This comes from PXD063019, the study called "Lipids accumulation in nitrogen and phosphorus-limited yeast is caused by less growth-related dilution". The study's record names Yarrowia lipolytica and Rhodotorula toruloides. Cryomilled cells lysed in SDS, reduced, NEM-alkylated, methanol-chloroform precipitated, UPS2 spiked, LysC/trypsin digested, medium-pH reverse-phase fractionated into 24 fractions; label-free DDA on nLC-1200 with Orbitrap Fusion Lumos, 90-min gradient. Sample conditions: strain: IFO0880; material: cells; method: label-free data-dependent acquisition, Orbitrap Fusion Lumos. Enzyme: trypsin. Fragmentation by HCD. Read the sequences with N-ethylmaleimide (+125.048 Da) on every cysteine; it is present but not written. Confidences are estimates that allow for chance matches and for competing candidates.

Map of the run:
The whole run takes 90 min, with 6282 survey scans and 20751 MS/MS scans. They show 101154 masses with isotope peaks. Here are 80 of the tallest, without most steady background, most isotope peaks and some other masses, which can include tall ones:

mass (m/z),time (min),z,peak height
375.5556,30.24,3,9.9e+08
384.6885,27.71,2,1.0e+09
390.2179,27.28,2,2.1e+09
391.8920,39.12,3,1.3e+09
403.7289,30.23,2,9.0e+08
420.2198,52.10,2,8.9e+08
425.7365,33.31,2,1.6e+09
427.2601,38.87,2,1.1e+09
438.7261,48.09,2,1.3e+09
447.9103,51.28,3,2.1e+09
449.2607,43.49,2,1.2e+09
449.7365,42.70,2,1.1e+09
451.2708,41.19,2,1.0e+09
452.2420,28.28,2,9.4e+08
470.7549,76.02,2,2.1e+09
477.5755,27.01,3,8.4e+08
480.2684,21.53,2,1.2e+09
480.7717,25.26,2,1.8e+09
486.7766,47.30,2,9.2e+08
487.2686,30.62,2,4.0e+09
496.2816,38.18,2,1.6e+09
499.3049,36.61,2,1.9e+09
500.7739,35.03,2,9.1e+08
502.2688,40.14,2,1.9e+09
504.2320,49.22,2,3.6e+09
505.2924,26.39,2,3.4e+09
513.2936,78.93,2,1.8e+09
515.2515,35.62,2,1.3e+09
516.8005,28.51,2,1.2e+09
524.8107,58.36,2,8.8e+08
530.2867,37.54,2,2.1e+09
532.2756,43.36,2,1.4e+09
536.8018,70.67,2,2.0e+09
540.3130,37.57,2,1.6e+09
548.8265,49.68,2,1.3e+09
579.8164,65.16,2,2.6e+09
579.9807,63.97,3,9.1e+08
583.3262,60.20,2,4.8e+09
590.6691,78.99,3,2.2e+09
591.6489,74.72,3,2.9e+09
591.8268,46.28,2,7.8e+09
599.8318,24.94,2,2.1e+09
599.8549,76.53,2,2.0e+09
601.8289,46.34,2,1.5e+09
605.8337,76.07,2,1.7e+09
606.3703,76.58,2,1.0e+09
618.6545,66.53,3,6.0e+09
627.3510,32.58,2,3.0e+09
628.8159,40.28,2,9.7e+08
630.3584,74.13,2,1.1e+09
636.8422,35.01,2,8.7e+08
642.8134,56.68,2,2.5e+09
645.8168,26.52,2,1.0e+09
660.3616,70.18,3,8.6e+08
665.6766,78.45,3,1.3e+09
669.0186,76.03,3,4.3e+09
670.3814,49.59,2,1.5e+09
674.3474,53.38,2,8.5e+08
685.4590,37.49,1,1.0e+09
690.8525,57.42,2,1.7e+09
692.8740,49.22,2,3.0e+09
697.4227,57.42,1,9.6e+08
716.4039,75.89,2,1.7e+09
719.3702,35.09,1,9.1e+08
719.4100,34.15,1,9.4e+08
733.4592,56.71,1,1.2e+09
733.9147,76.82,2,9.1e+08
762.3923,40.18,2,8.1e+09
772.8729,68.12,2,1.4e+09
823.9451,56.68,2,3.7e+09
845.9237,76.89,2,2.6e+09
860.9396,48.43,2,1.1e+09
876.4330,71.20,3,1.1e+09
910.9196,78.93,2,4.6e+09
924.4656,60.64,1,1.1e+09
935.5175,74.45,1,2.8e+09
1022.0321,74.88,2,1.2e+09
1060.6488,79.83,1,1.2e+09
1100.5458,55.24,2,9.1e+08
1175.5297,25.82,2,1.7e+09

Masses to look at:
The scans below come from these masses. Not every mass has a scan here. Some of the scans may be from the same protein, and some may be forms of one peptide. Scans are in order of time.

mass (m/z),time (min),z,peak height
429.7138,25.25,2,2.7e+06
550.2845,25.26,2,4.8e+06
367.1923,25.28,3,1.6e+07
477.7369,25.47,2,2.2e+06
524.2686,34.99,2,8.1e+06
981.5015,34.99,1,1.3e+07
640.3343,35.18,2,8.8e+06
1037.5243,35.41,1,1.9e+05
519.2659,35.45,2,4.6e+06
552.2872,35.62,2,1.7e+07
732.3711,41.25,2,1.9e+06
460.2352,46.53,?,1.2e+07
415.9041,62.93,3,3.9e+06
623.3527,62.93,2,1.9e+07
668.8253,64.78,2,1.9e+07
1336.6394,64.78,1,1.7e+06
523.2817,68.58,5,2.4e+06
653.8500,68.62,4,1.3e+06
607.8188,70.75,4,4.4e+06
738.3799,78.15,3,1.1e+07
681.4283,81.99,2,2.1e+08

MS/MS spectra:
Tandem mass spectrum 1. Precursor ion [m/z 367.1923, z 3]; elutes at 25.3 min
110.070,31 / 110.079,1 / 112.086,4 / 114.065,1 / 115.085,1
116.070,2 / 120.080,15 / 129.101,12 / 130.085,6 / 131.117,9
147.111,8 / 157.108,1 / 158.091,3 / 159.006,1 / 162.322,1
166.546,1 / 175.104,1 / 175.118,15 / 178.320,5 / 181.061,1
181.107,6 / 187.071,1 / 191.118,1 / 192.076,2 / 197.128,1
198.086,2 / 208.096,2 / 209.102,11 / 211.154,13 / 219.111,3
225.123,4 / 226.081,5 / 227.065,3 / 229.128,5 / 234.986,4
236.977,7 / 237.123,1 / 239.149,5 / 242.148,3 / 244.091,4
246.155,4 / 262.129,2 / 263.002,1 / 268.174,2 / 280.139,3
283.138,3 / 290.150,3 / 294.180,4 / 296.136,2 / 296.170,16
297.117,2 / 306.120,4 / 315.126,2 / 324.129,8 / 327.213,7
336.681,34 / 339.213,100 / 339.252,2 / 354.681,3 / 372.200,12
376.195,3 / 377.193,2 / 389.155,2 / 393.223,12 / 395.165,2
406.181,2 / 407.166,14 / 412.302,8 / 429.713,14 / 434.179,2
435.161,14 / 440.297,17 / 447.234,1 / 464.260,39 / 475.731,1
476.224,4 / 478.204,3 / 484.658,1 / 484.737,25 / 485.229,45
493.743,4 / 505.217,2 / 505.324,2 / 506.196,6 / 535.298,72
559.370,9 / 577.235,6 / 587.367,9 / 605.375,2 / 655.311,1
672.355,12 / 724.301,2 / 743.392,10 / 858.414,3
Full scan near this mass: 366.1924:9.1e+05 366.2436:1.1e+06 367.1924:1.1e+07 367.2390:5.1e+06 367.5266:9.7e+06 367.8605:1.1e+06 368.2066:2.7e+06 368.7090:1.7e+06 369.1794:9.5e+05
Top hit: LQDAHAAFAR - firm
From: Para-aminobenzoate synthase, subunit I (FGENESH: predicted gene_2.497, A0A0K3C9Y7)
Assignments:
175.118,y1
246.155,y2
393.223,y3
464.260,y4
535.298,y5
672.355,y6
336.681,y6^2+
743.392,y7
372.200,y7^2+
858.414,y8
429.713,y8^2+
493.743,y9^2+
242.148,b2
283.138,b5^2+
157.108,y1-18
158.091,y1-17
229.128,y2-17
376.195,y3-17
447.234,y4-17
484.737,y9-18^2+
485.229,y9-17^2+
225.123,b2-17
181.107,internal AH-28
187.071,internal DA
191.118,internal AF-28
209.102,internal AH
219.111,internal AF
244.091,internal QD
280.139,internal AHA
290.150,internal AAF
324.129,internal DAH
395.165,internal DAHA
110.070,imm(H)
112.086,imm(R-17)
120.080,imm(F)

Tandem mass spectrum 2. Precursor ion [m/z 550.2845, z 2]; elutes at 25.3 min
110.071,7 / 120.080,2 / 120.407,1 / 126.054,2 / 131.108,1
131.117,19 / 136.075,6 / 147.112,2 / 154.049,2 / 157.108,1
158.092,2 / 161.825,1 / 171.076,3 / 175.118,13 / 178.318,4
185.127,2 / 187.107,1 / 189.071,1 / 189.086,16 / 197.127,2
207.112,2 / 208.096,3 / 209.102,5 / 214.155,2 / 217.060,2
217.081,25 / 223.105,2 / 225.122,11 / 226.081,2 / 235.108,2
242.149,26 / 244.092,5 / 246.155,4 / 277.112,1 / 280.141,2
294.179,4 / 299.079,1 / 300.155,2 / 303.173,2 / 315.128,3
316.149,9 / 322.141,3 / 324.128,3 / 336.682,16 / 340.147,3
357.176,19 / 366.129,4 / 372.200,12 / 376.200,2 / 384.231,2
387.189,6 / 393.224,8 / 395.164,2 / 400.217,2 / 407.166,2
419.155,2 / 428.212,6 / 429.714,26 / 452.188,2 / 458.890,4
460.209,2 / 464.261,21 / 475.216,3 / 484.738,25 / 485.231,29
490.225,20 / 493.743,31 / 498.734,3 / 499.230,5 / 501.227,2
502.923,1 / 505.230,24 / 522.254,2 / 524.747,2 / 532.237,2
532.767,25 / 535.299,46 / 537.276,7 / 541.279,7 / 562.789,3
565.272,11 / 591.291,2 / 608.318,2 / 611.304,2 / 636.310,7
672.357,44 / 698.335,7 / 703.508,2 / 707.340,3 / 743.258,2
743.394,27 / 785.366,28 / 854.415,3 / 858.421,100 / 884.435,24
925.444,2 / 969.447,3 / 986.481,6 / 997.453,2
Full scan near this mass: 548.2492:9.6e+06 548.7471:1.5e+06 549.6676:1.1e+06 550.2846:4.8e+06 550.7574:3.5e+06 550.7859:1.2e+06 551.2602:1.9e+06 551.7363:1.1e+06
The same neutral mass as scan 1, at another charge and at about the same time. Recurring here: that scan's y5, y6, y6^2+, y7, y7^2+, y8, y8^2+ and y9^2+.
Top hit: LQDAHAAFAR - firm
From: Para-aminobenzoate synthase, subunit I (FGENESH: predicted gene_2.497, A0A0K3C9Y7)
Assignments:
175.118,y1
246.155,y2
393.224,y3
464.261,y4
535.299,y5
672.357,y6
336.682,y6^2+
743.394,y7
372.200,y7^2+
858.421,y8
429.714,y8^2+
986.481,y9
493.743,y9^2+
242.149,b2
357.176,b3
428.212,b4
565.272,b5
636.310,b6
707.340,b7
854.415,b8
925.444,b9
157.108,y1-18
158.092,y1-17
376.200,y3-17
969.447,y9-17
484.738,y9-18^2+
485.231,y9-17^2+
225.122,b2-17
340.147,b3-17
214.155,a2
400.217,a4
537.276,a5
608.318,a6
541.279,prec-18^2+
209.102,internal AH
244.092,internal QD
280.141,internal AHA
315.128,internal QDA
324.128,internal DAH
395.164,internal DAHA
452.188,internal QDAH
110.071,imm(H)
120.080,imm(F)

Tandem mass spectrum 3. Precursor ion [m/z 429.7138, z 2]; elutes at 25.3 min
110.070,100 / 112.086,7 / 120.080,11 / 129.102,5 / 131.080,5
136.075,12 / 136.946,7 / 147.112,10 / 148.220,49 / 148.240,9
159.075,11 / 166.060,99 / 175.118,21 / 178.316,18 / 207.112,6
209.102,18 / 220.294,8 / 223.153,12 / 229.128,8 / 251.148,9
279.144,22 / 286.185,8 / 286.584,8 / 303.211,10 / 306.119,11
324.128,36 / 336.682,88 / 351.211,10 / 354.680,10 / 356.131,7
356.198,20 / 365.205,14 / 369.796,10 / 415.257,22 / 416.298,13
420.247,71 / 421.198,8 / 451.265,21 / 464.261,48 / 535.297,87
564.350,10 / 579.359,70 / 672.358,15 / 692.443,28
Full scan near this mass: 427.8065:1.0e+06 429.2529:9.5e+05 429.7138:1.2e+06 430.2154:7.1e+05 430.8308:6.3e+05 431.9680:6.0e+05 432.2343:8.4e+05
Compared with scan 2, this peptide measures about 241.14 Da lighter. The peaks in common include scan 2's y1, y4, y5, y6 and y6^2+. Moved by the same mass: scan 2's b5 to 324.128 (b3 here).
Top hit: DAHAAFAR - fair
From: Para-aminobenzoate synthase, subunit I (FGENESH: predicted gene_2.497, A0A0K3C9Y7), if the peptide is right
Assignments:
175.118,y1
464.261,y4
535.297,y5
672.358,y6
336.682,y6^2+
324.128,b3
229.128,y2-17
306.119,b3-18
159.075,a2
421.198,prec-17^2+
209.102,internal AH
110.070,imm(H)
112.086,imm(R-17)
120.080,imm(F)

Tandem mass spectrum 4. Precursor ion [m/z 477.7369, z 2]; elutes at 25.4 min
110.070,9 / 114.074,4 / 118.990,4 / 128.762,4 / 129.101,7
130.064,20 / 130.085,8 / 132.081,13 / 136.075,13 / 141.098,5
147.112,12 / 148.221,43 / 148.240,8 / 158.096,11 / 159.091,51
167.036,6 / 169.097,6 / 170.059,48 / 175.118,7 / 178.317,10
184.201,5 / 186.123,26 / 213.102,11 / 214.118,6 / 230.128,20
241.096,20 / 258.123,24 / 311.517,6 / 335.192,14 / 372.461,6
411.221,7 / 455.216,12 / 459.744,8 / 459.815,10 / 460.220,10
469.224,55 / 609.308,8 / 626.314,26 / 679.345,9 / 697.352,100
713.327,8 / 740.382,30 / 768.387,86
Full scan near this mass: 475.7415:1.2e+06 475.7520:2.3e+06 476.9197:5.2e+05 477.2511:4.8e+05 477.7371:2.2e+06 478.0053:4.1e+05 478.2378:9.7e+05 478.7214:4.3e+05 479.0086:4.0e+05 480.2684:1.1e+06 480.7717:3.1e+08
Top hit: WAAYQSTK - firm
From: BY PROTMAP: gi|472586996|gb|EMS24495.1| glucose inhibited division protein A [Rhodosporidium toruloides NP11] gi|647394819|emb|CDR36053.1| RHTO0S01e13168g1_1 [Rhodosporidium toruloides] (FGENESH: predicted gene_2.322, A0A0K3C9J3)
Assignments:
147.112,y1
335.192,y3
626.314,y5
697.352,y6
768.387,y7
258.123,b2
129.101,y1-18
130.085,y1-17
679.345,y6-18
230.128,a2
469.224,prec-17^2+
136.075,imm(Y)
159.091,imm(W)

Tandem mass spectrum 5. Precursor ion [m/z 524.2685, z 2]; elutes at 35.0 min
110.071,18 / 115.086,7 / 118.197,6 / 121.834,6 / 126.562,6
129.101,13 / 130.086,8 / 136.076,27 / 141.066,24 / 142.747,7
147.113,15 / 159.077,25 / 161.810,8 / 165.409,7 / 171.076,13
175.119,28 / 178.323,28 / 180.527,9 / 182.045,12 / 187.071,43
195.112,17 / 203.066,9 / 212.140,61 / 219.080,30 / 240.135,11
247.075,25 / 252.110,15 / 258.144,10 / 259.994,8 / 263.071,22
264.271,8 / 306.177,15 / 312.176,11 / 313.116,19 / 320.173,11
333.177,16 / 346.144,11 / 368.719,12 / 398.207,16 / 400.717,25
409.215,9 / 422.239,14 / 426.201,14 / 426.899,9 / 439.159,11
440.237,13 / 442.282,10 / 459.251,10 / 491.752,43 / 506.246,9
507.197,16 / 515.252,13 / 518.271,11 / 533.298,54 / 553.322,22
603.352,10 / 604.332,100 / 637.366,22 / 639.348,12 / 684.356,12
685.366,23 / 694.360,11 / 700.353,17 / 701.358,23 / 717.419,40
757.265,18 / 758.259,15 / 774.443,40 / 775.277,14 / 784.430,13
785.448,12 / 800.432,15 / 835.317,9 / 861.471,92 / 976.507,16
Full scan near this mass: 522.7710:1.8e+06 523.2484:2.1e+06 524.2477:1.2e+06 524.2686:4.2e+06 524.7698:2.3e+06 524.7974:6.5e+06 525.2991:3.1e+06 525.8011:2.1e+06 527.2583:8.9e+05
Top hit: ADSGLASIGEK - firm
From: Iron permease FTR1 family-domain containing protein (AAT19DRAFT_15845, A0A2T0A4Z5)
Assignments:
147.113,y1
333.177,y3
533.298,y5
604.332,y6
717.419,y7
774.443,y8
861.471,y9
976.507,y10
187.071,b2
515.252,b6
129.101,y1-18
130.086,y1-17
258.144,y2-18
422.239,y9-18^2+
313.116,b4-18
426.201,b5-18
159.077,a2

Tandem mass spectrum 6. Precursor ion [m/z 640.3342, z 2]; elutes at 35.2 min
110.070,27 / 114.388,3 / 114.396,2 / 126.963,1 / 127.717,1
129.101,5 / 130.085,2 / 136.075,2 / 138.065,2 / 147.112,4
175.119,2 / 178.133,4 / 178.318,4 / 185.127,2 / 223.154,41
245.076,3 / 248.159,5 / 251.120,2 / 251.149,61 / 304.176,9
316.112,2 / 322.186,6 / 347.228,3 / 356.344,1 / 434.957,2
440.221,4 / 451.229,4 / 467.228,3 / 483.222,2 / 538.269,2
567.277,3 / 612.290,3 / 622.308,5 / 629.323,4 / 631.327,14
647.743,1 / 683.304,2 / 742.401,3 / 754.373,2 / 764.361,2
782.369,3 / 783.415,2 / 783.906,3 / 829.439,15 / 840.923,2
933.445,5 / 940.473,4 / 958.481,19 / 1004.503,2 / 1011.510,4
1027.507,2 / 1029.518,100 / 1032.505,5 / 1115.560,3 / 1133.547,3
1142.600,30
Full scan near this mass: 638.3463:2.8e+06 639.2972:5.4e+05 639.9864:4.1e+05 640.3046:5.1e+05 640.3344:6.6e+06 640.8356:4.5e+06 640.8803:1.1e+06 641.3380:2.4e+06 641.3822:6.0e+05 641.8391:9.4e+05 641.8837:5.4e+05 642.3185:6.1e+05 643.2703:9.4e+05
Top hit: LHAELPAADGSAK - fair
From: Putative tRNA (cytidine(32)/guanosine(34)-2'-O)-methyltransferase (Rt10032_c02g1157, A0A511K9V5), if the peptide is right
Assignments:
147.112,y1
829.439,y9
958.481,y10
1029.518,y11
251.149,b2
322.186,b3
451.229,b4
1133.547,b12
567.277,b12^2+
129.101,y1-18
130.085,y1-17
940.473,y10-18
1011.510,y11-18
304.176,b3-18
223.154,a2
631.327,prec-18^2+
110.070,imm(H)

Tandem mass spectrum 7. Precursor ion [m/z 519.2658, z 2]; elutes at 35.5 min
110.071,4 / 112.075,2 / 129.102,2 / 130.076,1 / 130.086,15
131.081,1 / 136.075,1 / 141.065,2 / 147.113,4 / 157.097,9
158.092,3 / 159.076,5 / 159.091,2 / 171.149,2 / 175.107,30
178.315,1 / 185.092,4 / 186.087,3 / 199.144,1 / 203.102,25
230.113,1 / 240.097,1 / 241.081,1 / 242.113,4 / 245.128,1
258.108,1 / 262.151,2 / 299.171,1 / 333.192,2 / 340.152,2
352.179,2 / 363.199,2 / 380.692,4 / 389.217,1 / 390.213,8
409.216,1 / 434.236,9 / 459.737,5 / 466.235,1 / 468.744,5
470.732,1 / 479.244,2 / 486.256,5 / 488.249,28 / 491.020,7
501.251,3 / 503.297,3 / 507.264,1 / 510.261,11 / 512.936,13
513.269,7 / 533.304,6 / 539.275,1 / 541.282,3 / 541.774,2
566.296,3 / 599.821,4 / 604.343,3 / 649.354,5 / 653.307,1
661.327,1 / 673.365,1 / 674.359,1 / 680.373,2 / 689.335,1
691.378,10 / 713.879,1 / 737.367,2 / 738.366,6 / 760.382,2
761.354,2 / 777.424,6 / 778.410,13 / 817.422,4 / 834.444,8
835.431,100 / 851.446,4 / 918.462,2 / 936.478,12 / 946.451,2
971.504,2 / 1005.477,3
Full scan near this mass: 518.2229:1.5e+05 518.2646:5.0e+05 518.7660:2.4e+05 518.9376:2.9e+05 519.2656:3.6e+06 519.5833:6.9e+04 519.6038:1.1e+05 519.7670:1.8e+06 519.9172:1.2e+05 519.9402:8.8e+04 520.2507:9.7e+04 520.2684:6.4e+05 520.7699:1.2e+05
Top hit: TTGSSTLGWK - firm
From: Proteophosphoglycan 5 (FGENESH: predicted gene_1.325, A0A0K3C4D8)
Assignments:
147.113,y1
333.192,y2
390.213,y3
503.297,y4
604.343,y5
691.378,y6
778.410,y7
835.431,y8
936.478,y9
468.744,y9^2+
203.102,b2
129.102,y1-18
130.086,y1-17
673.365,y6-18
817.422,y8-18
409.216,y8-18^2+
918.462,y9-18
459.737,y9-18^2+
185.092,b2-18
242.113,b3-18
175.107,a2
510.261,prec-18^2+
131.081,internal TG-28
141.065,internal TG-18
159.076,internal TG
159.091,imm(W)

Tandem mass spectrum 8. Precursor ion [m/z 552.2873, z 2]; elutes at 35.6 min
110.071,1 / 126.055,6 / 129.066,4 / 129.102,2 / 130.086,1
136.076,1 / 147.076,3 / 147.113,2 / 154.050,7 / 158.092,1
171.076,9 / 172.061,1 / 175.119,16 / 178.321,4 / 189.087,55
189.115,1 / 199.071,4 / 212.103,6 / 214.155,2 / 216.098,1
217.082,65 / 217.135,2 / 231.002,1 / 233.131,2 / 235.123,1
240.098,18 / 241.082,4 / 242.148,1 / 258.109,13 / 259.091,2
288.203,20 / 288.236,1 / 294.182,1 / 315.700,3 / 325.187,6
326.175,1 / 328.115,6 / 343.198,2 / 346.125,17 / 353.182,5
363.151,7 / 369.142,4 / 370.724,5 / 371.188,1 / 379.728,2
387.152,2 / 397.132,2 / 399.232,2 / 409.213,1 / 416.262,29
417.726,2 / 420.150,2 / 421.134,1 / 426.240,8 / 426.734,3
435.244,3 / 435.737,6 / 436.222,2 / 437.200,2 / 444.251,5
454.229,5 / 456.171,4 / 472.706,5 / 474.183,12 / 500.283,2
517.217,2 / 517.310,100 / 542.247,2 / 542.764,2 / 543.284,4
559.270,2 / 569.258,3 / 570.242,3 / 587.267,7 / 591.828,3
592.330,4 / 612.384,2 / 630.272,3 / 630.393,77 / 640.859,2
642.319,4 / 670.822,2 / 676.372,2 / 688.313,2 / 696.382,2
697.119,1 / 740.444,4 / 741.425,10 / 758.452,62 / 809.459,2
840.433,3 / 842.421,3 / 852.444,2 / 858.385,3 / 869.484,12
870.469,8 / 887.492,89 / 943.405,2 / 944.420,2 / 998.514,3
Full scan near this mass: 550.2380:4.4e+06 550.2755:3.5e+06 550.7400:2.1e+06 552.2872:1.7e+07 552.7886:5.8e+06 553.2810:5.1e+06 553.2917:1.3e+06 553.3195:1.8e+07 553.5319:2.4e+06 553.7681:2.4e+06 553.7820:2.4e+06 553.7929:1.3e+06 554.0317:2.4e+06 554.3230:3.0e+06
Top hit: SEEQLTQLR - firm
From: GYF domain-containing protein (FGENESH: predicted gene_7.348, A0A0K3CHJ1)
Assignments:
175.119,y1
288.203,y2
416.262,y3
517.310,y4
630.393,y5
315.700,y5^2+
758.452,y6
379.728,y6^2+
887.492,y7
444.251,y7^2+
217.082,b2
346.125,b3
474.183,b4
587.267,b5
688.313,b6
158.092,y1-17
399.232,y3-17
500.283,y4-17
612.384,y5-18
740.444,y6-18
741.425,y6-17
370.724,y6-18^2+
869.484,y7-18
870.469,y7-17
435.244,y7-18^2+
435.737,y7-17^2+
199.071,b2-18
328.115,b3-18
456.171,b4-18
569.258,b5-18
570.242,b5-17
189.087,a2
559.270,a5
543.284,prec-18^2+
214.155,internal QL-28
240.098,internal EQ-18
241.082,internal EE-18
242.148,internal QL
258.109,internal EQ
259.091,internal EE
325.187,internal QLT-18
343.198,internal QLT
369.142,internal EEQ-18
387.152,internal EEQ

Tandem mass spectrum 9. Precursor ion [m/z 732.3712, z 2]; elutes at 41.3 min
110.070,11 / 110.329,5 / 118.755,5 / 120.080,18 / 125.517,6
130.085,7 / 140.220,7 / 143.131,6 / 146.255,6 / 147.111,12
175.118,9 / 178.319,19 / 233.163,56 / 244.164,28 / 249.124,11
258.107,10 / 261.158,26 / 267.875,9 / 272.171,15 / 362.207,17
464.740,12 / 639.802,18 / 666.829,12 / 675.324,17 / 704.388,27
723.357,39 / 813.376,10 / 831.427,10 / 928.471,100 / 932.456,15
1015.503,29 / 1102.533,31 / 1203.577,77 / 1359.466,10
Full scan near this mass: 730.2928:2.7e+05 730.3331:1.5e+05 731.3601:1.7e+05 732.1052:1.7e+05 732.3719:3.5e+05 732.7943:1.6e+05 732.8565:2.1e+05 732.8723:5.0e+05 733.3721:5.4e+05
Top hit: IFTSSPEDQQLAK - firm
From: BY PROTMAP: gi|472582038|gb|EMS19740.1| phenazine biosynthesis PhzC/PhzF family protein [Rhodosporidium toruloides NP11] gi|647394371|emb|CDR35600.1| RHTO0S01e02982g1_1 [Rhodosporidium toruloides] (FGENESH: predicted gene_10.225, A0A0K3CLE8)
Assignments:
147.111,y1
831.427,y7
928.471,y8
464.740,y8^2+
1015.503,y9
1102.533,y10
1203.577,y11
261.158,b2
362.207,b3
130.085,y1-17
666.829,y12-18^2+
233.163,a2
723.357,prec-18^2+
249.124,internal FT
120.080,imm(F)

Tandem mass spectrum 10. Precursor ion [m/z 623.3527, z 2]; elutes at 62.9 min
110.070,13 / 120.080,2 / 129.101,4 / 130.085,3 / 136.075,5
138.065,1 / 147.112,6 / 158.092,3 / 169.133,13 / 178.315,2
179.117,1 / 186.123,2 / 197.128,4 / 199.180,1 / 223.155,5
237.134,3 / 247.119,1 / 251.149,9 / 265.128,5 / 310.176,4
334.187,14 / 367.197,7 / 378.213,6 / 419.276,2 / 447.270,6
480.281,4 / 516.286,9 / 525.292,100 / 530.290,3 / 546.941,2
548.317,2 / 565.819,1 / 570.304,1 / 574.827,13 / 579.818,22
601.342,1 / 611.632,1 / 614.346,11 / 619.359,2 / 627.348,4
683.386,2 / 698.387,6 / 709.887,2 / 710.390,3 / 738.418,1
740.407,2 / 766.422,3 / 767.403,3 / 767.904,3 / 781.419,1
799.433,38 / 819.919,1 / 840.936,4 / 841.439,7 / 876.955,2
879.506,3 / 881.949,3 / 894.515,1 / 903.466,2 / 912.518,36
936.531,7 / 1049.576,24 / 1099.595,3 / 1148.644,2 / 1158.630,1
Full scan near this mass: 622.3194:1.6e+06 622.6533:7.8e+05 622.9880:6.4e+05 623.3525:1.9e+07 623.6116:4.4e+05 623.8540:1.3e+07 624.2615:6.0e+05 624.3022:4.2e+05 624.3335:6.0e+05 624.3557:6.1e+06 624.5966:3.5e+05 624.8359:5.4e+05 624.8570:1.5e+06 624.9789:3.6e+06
Top hit: HISLPALFGYK - good; alternatively HISLPAFLGYK - speculative
The peaks leave doubt about the order of one residue pair.
From: Ferric reductase like transmembrane component-domain-containing protein (B0I71DRAFT_24534, A0A1D8NL99, Yarrowia lipolytica)
Assignments (best match):
147.112,y1
310.176,y2
367.197,y3
627.348,y5
698.387,y6
251.149,b2
548.317,b5
619.359,b6
879.506,b8
936.531,b9
1099.595,b10
129.101,y1-18
130.085,y1-17
601.342,b6-18
223.155,a2
614.346,prec-18^2+
110.070,imm(H)
120.080,imm(F)
136.075,imm(Y)

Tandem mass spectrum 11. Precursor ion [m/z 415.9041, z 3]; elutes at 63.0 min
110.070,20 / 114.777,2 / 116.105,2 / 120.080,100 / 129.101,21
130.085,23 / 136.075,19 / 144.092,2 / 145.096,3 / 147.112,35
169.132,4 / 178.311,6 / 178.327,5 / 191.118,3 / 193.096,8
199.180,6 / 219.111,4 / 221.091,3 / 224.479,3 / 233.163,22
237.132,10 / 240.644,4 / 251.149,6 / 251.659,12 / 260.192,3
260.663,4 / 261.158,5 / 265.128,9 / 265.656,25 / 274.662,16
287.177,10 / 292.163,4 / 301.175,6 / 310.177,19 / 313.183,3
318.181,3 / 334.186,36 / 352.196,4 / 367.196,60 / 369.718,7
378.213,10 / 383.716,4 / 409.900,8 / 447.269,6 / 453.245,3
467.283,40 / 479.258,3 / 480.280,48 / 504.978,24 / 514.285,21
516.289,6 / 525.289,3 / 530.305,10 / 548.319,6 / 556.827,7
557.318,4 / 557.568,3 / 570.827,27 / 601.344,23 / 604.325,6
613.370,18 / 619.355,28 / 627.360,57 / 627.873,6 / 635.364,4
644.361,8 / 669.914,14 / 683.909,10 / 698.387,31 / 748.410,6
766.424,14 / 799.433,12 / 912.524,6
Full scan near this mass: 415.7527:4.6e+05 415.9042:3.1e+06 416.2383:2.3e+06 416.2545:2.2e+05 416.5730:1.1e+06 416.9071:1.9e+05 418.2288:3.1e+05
Top hit: HISLPAFLGYK - fair
Assignments:
147.112,y1
310.177,y2
367.196,y3
480.280,y4
240.644,y4^2+
698.387,y6
251.149,b2
548.319,b5
274.662,b5^2+
619.355,b6
766.424,b7
383.716,b7^2+
129.101,y1-18
130.085,y1-17
292.163,y2-18
530.305,b5-18
265.656,b5-18^2+
601.344,b6-18
301.175,b6-18^2+
748.410,b7-18
409.900,prec-18^3+
191.118,internal AF-28
193.096,internal GY-28
219.111,internal AF
221.091,internal GY
233.163,internal FL-28
261.158,internal FL
318.181,internal FLG
110.070,imm(H)
120.080,imm(F)
136.075,imm(Y)

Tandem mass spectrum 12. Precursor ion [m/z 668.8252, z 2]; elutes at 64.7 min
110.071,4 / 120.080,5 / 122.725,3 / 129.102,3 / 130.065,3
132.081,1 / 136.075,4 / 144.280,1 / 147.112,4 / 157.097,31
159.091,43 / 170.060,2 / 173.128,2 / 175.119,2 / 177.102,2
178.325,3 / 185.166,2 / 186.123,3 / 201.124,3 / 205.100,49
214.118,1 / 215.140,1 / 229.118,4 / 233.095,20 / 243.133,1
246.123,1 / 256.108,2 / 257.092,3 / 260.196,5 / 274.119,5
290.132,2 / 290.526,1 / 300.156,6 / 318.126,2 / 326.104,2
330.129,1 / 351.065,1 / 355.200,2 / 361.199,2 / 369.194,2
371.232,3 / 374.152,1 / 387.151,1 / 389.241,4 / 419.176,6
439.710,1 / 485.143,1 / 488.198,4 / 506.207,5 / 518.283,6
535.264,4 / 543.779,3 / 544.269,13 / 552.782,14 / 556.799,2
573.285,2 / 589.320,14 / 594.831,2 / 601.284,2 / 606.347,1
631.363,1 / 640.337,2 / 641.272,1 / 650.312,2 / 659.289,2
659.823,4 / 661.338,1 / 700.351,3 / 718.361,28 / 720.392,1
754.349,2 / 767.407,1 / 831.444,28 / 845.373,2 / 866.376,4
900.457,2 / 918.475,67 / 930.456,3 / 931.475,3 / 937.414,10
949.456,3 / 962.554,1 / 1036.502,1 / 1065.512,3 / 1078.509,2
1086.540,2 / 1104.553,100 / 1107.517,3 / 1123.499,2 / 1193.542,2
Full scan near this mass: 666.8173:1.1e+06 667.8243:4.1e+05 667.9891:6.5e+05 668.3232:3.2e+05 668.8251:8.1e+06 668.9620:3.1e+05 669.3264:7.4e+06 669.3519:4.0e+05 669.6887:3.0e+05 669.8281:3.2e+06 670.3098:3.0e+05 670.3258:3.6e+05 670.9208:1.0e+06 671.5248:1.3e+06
Top hit: TMWSIEAEELK - firm
From: RHTO0S24e01024g1_1 (RHTO0S_24e01024g, A0A061BGW9)
Assignments:
147.112,y1
260.196,y2
389.241,y3
518.283,y4
589.320,y5
718.361,y6
831.444,y7
918.475,y8
1104.553,y9
552.782,y9^2+
233.095,b2
419.176,b3
506.207,b4
129.102,y1-18
371.232,y3-18
700.351,y6-18
900.457,y8-18
1086.540,y9-18
543.779,y9-18^2+
544.269,y9-17^2+
488.198,b4-18
601.284,b5-18
205.100,a2
659.823,prec-18^2+
173.128,internal SI-28
201.124,internal SI
215.140,internal IE-28
243.133,internal IE
246.123,internal WS-28
256.108,internal WS-18
274.119,internal WS
290.132,internal MW-28
318.126,internal MW
330.129,internal EAE
159.091,imm(W)

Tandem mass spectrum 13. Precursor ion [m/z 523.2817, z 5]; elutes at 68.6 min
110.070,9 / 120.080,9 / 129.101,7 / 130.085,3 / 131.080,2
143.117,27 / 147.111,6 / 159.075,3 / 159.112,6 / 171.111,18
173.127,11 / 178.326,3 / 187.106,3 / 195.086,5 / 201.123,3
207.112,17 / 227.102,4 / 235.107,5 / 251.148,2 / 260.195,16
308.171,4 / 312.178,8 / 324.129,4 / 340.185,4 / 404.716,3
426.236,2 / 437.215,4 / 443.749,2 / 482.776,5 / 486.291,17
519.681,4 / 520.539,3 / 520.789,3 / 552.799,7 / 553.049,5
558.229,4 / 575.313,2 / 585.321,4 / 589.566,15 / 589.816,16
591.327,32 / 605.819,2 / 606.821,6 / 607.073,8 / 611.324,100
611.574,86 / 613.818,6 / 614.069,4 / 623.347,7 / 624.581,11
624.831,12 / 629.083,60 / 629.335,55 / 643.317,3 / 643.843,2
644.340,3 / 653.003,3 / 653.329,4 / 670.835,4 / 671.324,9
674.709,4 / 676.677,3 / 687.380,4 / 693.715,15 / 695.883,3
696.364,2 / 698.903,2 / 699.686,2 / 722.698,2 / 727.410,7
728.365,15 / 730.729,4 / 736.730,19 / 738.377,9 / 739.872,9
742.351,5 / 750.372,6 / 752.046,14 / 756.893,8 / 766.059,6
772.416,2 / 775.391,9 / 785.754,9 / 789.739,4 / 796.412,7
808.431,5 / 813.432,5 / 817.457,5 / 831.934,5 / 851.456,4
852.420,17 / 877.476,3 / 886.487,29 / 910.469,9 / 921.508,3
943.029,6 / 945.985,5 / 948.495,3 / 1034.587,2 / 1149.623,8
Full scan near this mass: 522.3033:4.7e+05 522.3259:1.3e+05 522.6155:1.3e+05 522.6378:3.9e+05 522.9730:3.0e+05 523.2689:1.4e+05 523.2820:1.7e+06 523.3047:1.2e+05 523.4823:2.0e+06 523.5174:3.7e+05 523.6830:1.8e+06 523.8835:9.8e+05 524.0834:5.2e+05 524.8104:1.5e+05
Top hit: VASFEGHIPQRPLTDLLDHPELK - firm
From: Phosphatidylinositol 3-kinase VPS34 (FGENESH: predicted gene_1.303, A0A0K3C710)
Assignments:
147.111,y1
260.195,y2
486.291,y4
623.347,y5
312.178,y5^2+
738.377,y6
851.456,y7
426.236,y7^2+
482.776,y8^2+
695.883,y12^2+
886.487,y15^2+
591.327,y15^3+
943.029,y16^2+
674.709,y17^3+
693.715,y18^3+
736.730,y19^3+
785.754,y20^3+
171.111,b2
129.101,y1-18
130.085,y1-17
877.476,y15-18^2+
143.117,a2
519.681,prec-18^5+
308.171,internal GHI
324.129,internal EGH
340.185,internal PEL
437.215,internal EGHI
110.070,imm(H)
120.080,imm(F)

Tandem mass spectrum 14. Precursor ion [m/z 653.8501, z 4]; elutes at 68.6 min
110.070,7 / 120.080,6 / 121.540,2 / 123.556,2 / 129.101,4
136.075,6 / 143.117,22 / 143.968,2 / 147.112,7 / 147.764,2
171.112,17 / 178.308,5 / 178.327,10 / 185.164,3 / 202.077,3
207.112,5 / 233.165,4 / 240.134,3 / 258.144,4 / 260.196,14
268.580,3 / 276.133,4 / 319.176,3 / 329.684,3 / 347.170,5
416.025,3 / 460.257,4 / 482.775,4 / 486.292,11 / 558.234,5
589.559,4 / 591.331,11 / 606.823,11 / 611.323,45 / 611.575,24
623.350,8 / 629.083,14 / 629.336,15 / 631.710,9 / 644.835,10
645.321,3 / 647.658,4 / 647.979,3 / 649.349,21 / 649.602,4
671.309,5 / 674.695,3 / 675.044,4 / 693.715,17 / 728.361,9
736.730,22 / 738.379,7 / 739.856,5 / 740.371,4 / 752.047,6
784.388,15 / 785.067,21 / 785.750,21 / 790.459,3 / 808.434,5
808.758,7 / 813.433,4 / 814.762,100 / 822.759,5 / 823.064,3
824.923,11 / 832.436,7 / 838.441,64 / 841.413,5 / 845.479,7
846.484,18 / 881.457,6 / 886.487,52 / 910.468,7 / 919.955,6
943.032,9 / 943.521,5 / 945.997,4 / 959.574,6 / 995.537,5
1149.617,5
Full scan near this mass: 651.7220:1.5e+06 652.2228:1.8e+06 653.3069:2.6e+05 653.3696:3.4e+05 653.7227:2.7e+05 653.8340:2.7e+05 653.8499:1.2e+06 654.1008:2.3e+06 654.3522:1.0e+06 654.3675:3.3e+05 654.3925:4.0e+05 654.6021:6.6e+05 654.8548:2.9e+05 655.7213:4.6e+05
Same neutral mass as scan 13, in a different charge state and at about the same time. Recurring here: that scan's y6, y8^2+, y15^2+, y15^3+, y16^2+, y18^3+, y19^3+ and y20^3+.
Top hit: VASFEGHIPQRPLTDLLDHPELK - firm
From: Phosphatidylinositol 3-kinase VPS34 (FGENESH: predicted gene_1.303, A0A0K3C710)
Assignments:
147.112,y1
260.196,y2
486.292,y4
623.350,y5
738.379,y6
482.775,y8^2+
886.487,y15^2+
591.331,y15^3+
943.032,y16^2+
693.715,y18^3+
736.730,y19^3+
785.750,y20^3+
814.762,y21^3+
611.323,y21^4+
838.441,y22^3+
629.083,y22^4+
171.112,b2
258.144,b3
841.413,b8
824.923,b15^2+
881.457,b16^2+
785.067,b21^3+
822.759,b22^3+
129.101,y1-18
240.134,b3-18
143.117,a2
649.349,prec-18^4+
110.070,imm(H)
120.080,imm(F)
611.575,y21^4+ isotope
629.336,y22^4+ isotope
649.602,prec-18^4+ isotope
Probable second peptide in the scan: GFAAIGGTLIGTAR (2+, m/z 652.87): b3 276.133, b4 347.170, b5 460.257, y9 845.479

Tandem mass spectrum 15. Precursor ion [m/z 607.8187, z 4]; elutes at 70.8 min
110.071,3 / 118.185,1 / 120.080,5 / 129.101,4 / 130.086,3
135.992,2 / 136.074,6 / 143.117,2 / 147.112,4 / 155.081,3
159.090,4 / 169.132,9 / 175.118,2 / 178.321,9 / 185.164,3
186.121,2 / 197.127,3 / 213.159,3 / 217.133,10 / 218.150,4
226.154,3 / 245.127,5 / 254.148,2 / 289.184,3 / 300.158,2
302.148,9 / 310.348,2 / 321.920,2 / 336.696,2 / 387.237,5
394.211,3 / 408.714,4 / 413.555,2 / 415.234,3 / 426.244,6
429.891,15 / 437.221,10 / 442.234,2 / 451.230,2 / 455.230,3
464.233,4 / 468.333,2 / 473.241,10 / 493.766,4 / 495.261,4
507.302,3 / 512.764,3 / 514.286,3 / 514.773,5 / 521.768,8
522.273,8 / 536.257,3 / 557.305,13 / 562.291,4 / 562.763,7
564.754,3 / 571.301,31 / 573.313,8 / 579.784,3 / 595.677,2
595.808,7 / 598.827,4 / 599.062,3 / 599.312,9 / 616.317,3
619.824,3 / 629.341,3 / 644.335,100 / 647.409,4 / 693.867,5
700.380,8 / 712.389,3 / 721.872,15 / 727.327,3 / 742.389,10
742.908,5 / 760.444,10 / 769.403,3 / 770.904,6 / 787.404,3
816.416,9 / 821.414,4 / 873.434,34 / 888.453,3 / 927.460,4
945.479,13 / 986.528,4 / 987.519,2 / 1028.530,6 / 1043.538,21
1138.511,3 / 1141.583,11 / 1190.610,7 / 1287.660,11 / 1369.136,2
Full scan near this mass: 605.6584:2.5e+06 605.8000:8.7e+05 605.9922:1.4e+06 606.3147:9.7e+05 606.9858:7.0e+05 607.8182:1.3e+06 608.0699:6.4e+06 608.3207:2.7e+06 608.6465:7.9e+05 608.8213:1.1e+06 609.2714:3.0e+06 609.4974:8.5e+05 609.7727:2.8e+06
Top hit: SKHYLASTGPVPFGIGGWFHAAK - firm
From: RHTO0S24e01024g1_1 (RHTO0S_24e01024g, A0A061BGW9)
Assignments:
147.112,y1
218.150,y2
289.184,y3
426.244,y4
573.313,y5
816.416,y7
408.714,y7^2+
873.434,y8
437.221,y8^2+
986.528,y9
493.766,y9^2+
1043.538,y10
522.273,y10^2+
1190.610,y11
595.808,y11^2+
1287.660,y12
644.335,y12^2+
429.891,y12^3+
693.867,y13^2+
742.389,y14^2+
495.261,y14^3+
770.904,y15^2+
629.341,b5
700.380,b6
787.404,b7
394.211,b7^2+
888.453,b8
945.479,b9
473.241,b9^2+
521.768,b10^2+
1141.583,b11
571.301,b11^2+
619.824,b12^2+
413.555,b12^3+
721.872,b14^2+
129.101,y1-18
130.086,y1-17
769.403,b7-18
927.460,b9-18
464.233,b9-18^2+
512.764,b10-18^2+
562.291,b11-18^2+
155.081,internal GP
169.132,internal PV-28
197.127,internal PV
217.133,internal PF-28
245.127,internal PF
254.148,internal GPV
302.148,internal PFG
415.234,internal PFGI
110.071,imm(H)
120.080,imm(F)
136.074,imm(Y)
159.090,imm(W)

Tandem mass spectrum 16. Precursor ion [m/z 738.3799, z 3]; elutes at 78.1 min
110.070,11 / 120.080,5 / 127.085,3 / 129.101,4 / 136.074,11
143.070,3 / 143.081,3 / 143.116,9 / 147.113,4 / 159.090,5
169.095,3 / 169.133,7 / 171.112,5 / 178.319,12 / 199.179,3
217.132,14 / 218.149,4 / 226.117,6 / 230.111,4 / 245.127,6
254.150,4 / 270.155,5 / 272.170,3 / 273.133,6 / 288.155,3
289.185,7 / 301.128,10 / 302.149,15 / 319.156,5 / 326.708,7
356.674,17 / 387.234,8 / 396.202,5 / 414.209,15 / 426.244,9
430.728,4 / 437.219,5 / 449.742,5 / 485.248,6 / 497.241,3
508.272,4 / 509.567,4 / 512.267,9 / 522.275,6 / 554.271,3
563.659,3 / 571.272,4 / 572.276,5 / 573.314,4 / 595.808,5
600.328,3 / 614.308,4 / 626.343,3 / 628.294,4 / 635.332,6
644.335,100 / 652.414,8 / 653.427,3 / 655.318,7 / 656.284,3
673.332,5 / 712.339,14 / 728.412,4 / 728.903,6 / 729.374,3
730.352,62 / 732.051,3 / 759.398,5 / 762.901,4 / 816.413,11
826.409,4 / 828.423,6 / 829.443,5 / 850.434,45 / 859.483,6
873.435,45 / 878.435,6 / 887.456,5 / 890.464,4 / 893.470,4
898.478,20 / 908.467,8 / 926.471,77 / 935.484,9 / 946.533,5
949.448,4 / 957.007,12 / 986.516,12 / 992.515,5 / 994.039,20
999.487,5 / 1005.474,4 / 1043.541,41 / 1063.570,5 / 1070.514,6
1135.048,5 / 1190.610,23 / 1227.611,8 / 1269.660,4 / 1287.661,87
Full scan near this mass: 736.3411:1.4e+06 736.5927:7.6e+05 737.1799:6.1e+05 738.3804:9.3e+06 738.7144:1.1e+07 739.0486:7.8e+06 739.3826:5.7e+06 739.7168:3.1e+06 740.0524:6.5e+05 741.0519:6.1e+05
Relative to scan 15, the neutral mass is about 215.13 Da lighter. The peaks in common include that scan's y8^2+, y9, y10, y10^2+, y11, y11^2+, y12 and y12^2+. Moved by the same mass: that scan's b5 to 414.209 (b3 here), b6 to 485.248 (b4 here), b7 to 572.276 (b5 here), b8 to 673.332 (b6 here), b9 to 730.352 (b7 here).
Top hit: HYLASTGPVPFGIGGWFHAAK - firm
From: RHTO0S24e01024g1_1 (RHTO0S_24e01024g, A0A061BGW9)
Assignments:
147.113,y1
218.149,y2
289.185,y3
426.244,y4
573.314,y5
759.398,y6
816.413,y7
873.435,y8
437.219,y8^2+
986.516,y9
1043.541,y10
522.275,y10^2+
1190.610,y11
595.808,y11^2+
1287.661,y12
644.335,y12^2+
957.007,y19^2+
301.128,b2
414.209,b3
485.248,b4
572.276,b5
673.332,b6
730.352,b7
926.471,b9
512.267,b10^2+
1227.611,b12
614.308,b12^2+
129.101,y1-18
396.202,b3-18
554.271,b5-18
655.318,b6-18
712.339,b7-18
356.674,b7-18^2+
908.467,b9-18
273.133,a2
898.478,a9
143.081,internal AA
143.116,internal GI-28
171.112,internal GI
217.132,internal PF-28
245.127,internal PF
254.150,internal GPV
302.149,internal PFG
110.070,imm(H)
120.080,imm(F)
136.074,imm(Y)
159.090,imm(W)

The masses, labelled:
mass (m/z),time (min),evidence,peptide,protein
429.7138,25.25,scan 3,DAHAAFAR (uncertain),"Para-aminobenzoate synthase, subunit I (A0A0K3C9Y7), if the peptide is right"
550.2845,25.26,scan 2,LQDAHAAFAR,"Para-aminobenzoate synthase, subunit I (A0A0K3C9Y7)"
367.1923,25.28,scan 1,LQDAHAAFAR,"Para-aminobenzoate synthase, subunit I (A0A0K3C9Y7)"
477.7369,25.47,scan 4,WAAYQSTK,BY PROTMAP: gi|472586996|gb|EMS24495.1| glucose inhibited division protein A [Rhodosporidium toruloides NP11] gi|647394819|emb|CDR36053.1| RHTO0S01e13168g1_1 [Rhodosporidium toruloides] (A0A0K3C9J3)
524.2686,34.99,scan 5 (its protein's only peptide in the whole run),ADSGLASIGEK,Iron permease FTR1 family-domain containing protein (A0A2T0A4Z5) (rests on one peptide)
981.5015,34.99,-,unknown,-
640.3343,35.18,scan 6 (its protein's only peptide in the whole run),LHAELPAADGSAK (uncertain),"Putative tRNA (cytidine(32)/guanosine(34)-2'-O)-methyltransferase (A0A511K9V5), if the peptide is right (rests on one peptide)"
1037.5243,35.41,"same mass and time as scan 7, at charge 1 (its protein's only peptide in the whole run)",TTGSSTLGWK,Proteophosphoglycan 5 (A0A0K3C4D8) (rests on one peptide)
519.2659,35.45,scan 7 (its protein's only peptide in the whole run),TTGSSTLGWK,Proteophosphoglycan 5 (A0A0K3C4D8) (rests on one peptide)
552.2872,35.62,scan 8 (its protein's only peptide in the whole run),SEEQLTQLR,GYF domain-containing protein (A0A0K3CHJ1) (rests on one peptide)
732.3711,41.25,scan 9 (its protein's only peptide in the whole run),IFTSSPEDQQLAK,BY PROTMAP: gi|472582038|gb|EMS19740.1| phenazine biosynthesis PhzC/PhzF family protein [Rhodosporidium toruloides NP11] gi|647394371|emb|CDR35600.1| RHTO0S01e02982g1_1 [Rhodosporidium toruloides] (A0A0K3CLE8) (rests on one peptide)
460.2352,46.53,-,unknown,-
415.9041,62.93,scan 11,HISLPAFLGYK (uncertain),-
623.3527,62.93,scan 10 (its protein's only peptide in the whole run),HISLPALFGYK,Ferric reductase like transmembrane component-domain-containing protein (A0A1D8NL99) (rests on one peptide)
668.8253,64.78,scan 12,TMWSIEAEELK,RHTO0S24e01024g1_1 (A0A061BGW9)
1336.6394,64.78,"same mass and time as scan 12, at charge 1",TMWSIEAEELK,RHTO0S24e01024g1_1 (A0A061BGW9)
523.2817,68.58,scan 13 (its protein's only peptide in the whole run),VASFEGHIPQRPLTDLLDHPELK,Phosphatidylinositol 3-kinase VPS34 (A0A0K3C710) (rests on one peptide)
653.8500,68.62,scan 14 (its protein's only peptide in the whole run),VASFEGHIPQRPLTDLLDHPELK,Phosphatidylinositol 3-kinase VPS34 (A0A0K3C710) (rests on one peptide)
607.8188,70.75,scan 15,SKHYLASTGPVPFGIGGWFHAAK,RHTO0S24e01024g1_1 (A0A061BGW9)
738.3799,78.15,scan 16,HYLASTGPVPFGIGGWFHAAK,RHTO0S24e01024g1_1 (A0A061BGW9)
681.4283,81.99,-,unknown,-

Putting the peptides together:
- Scans 12, 15 and 16: 3 peptides of RHTO0S24e01024g1_1 (RHTO0S_24e01024g, A0A061BGW9). These scans cover residues 304-314 and 334-356 of its 489 residues.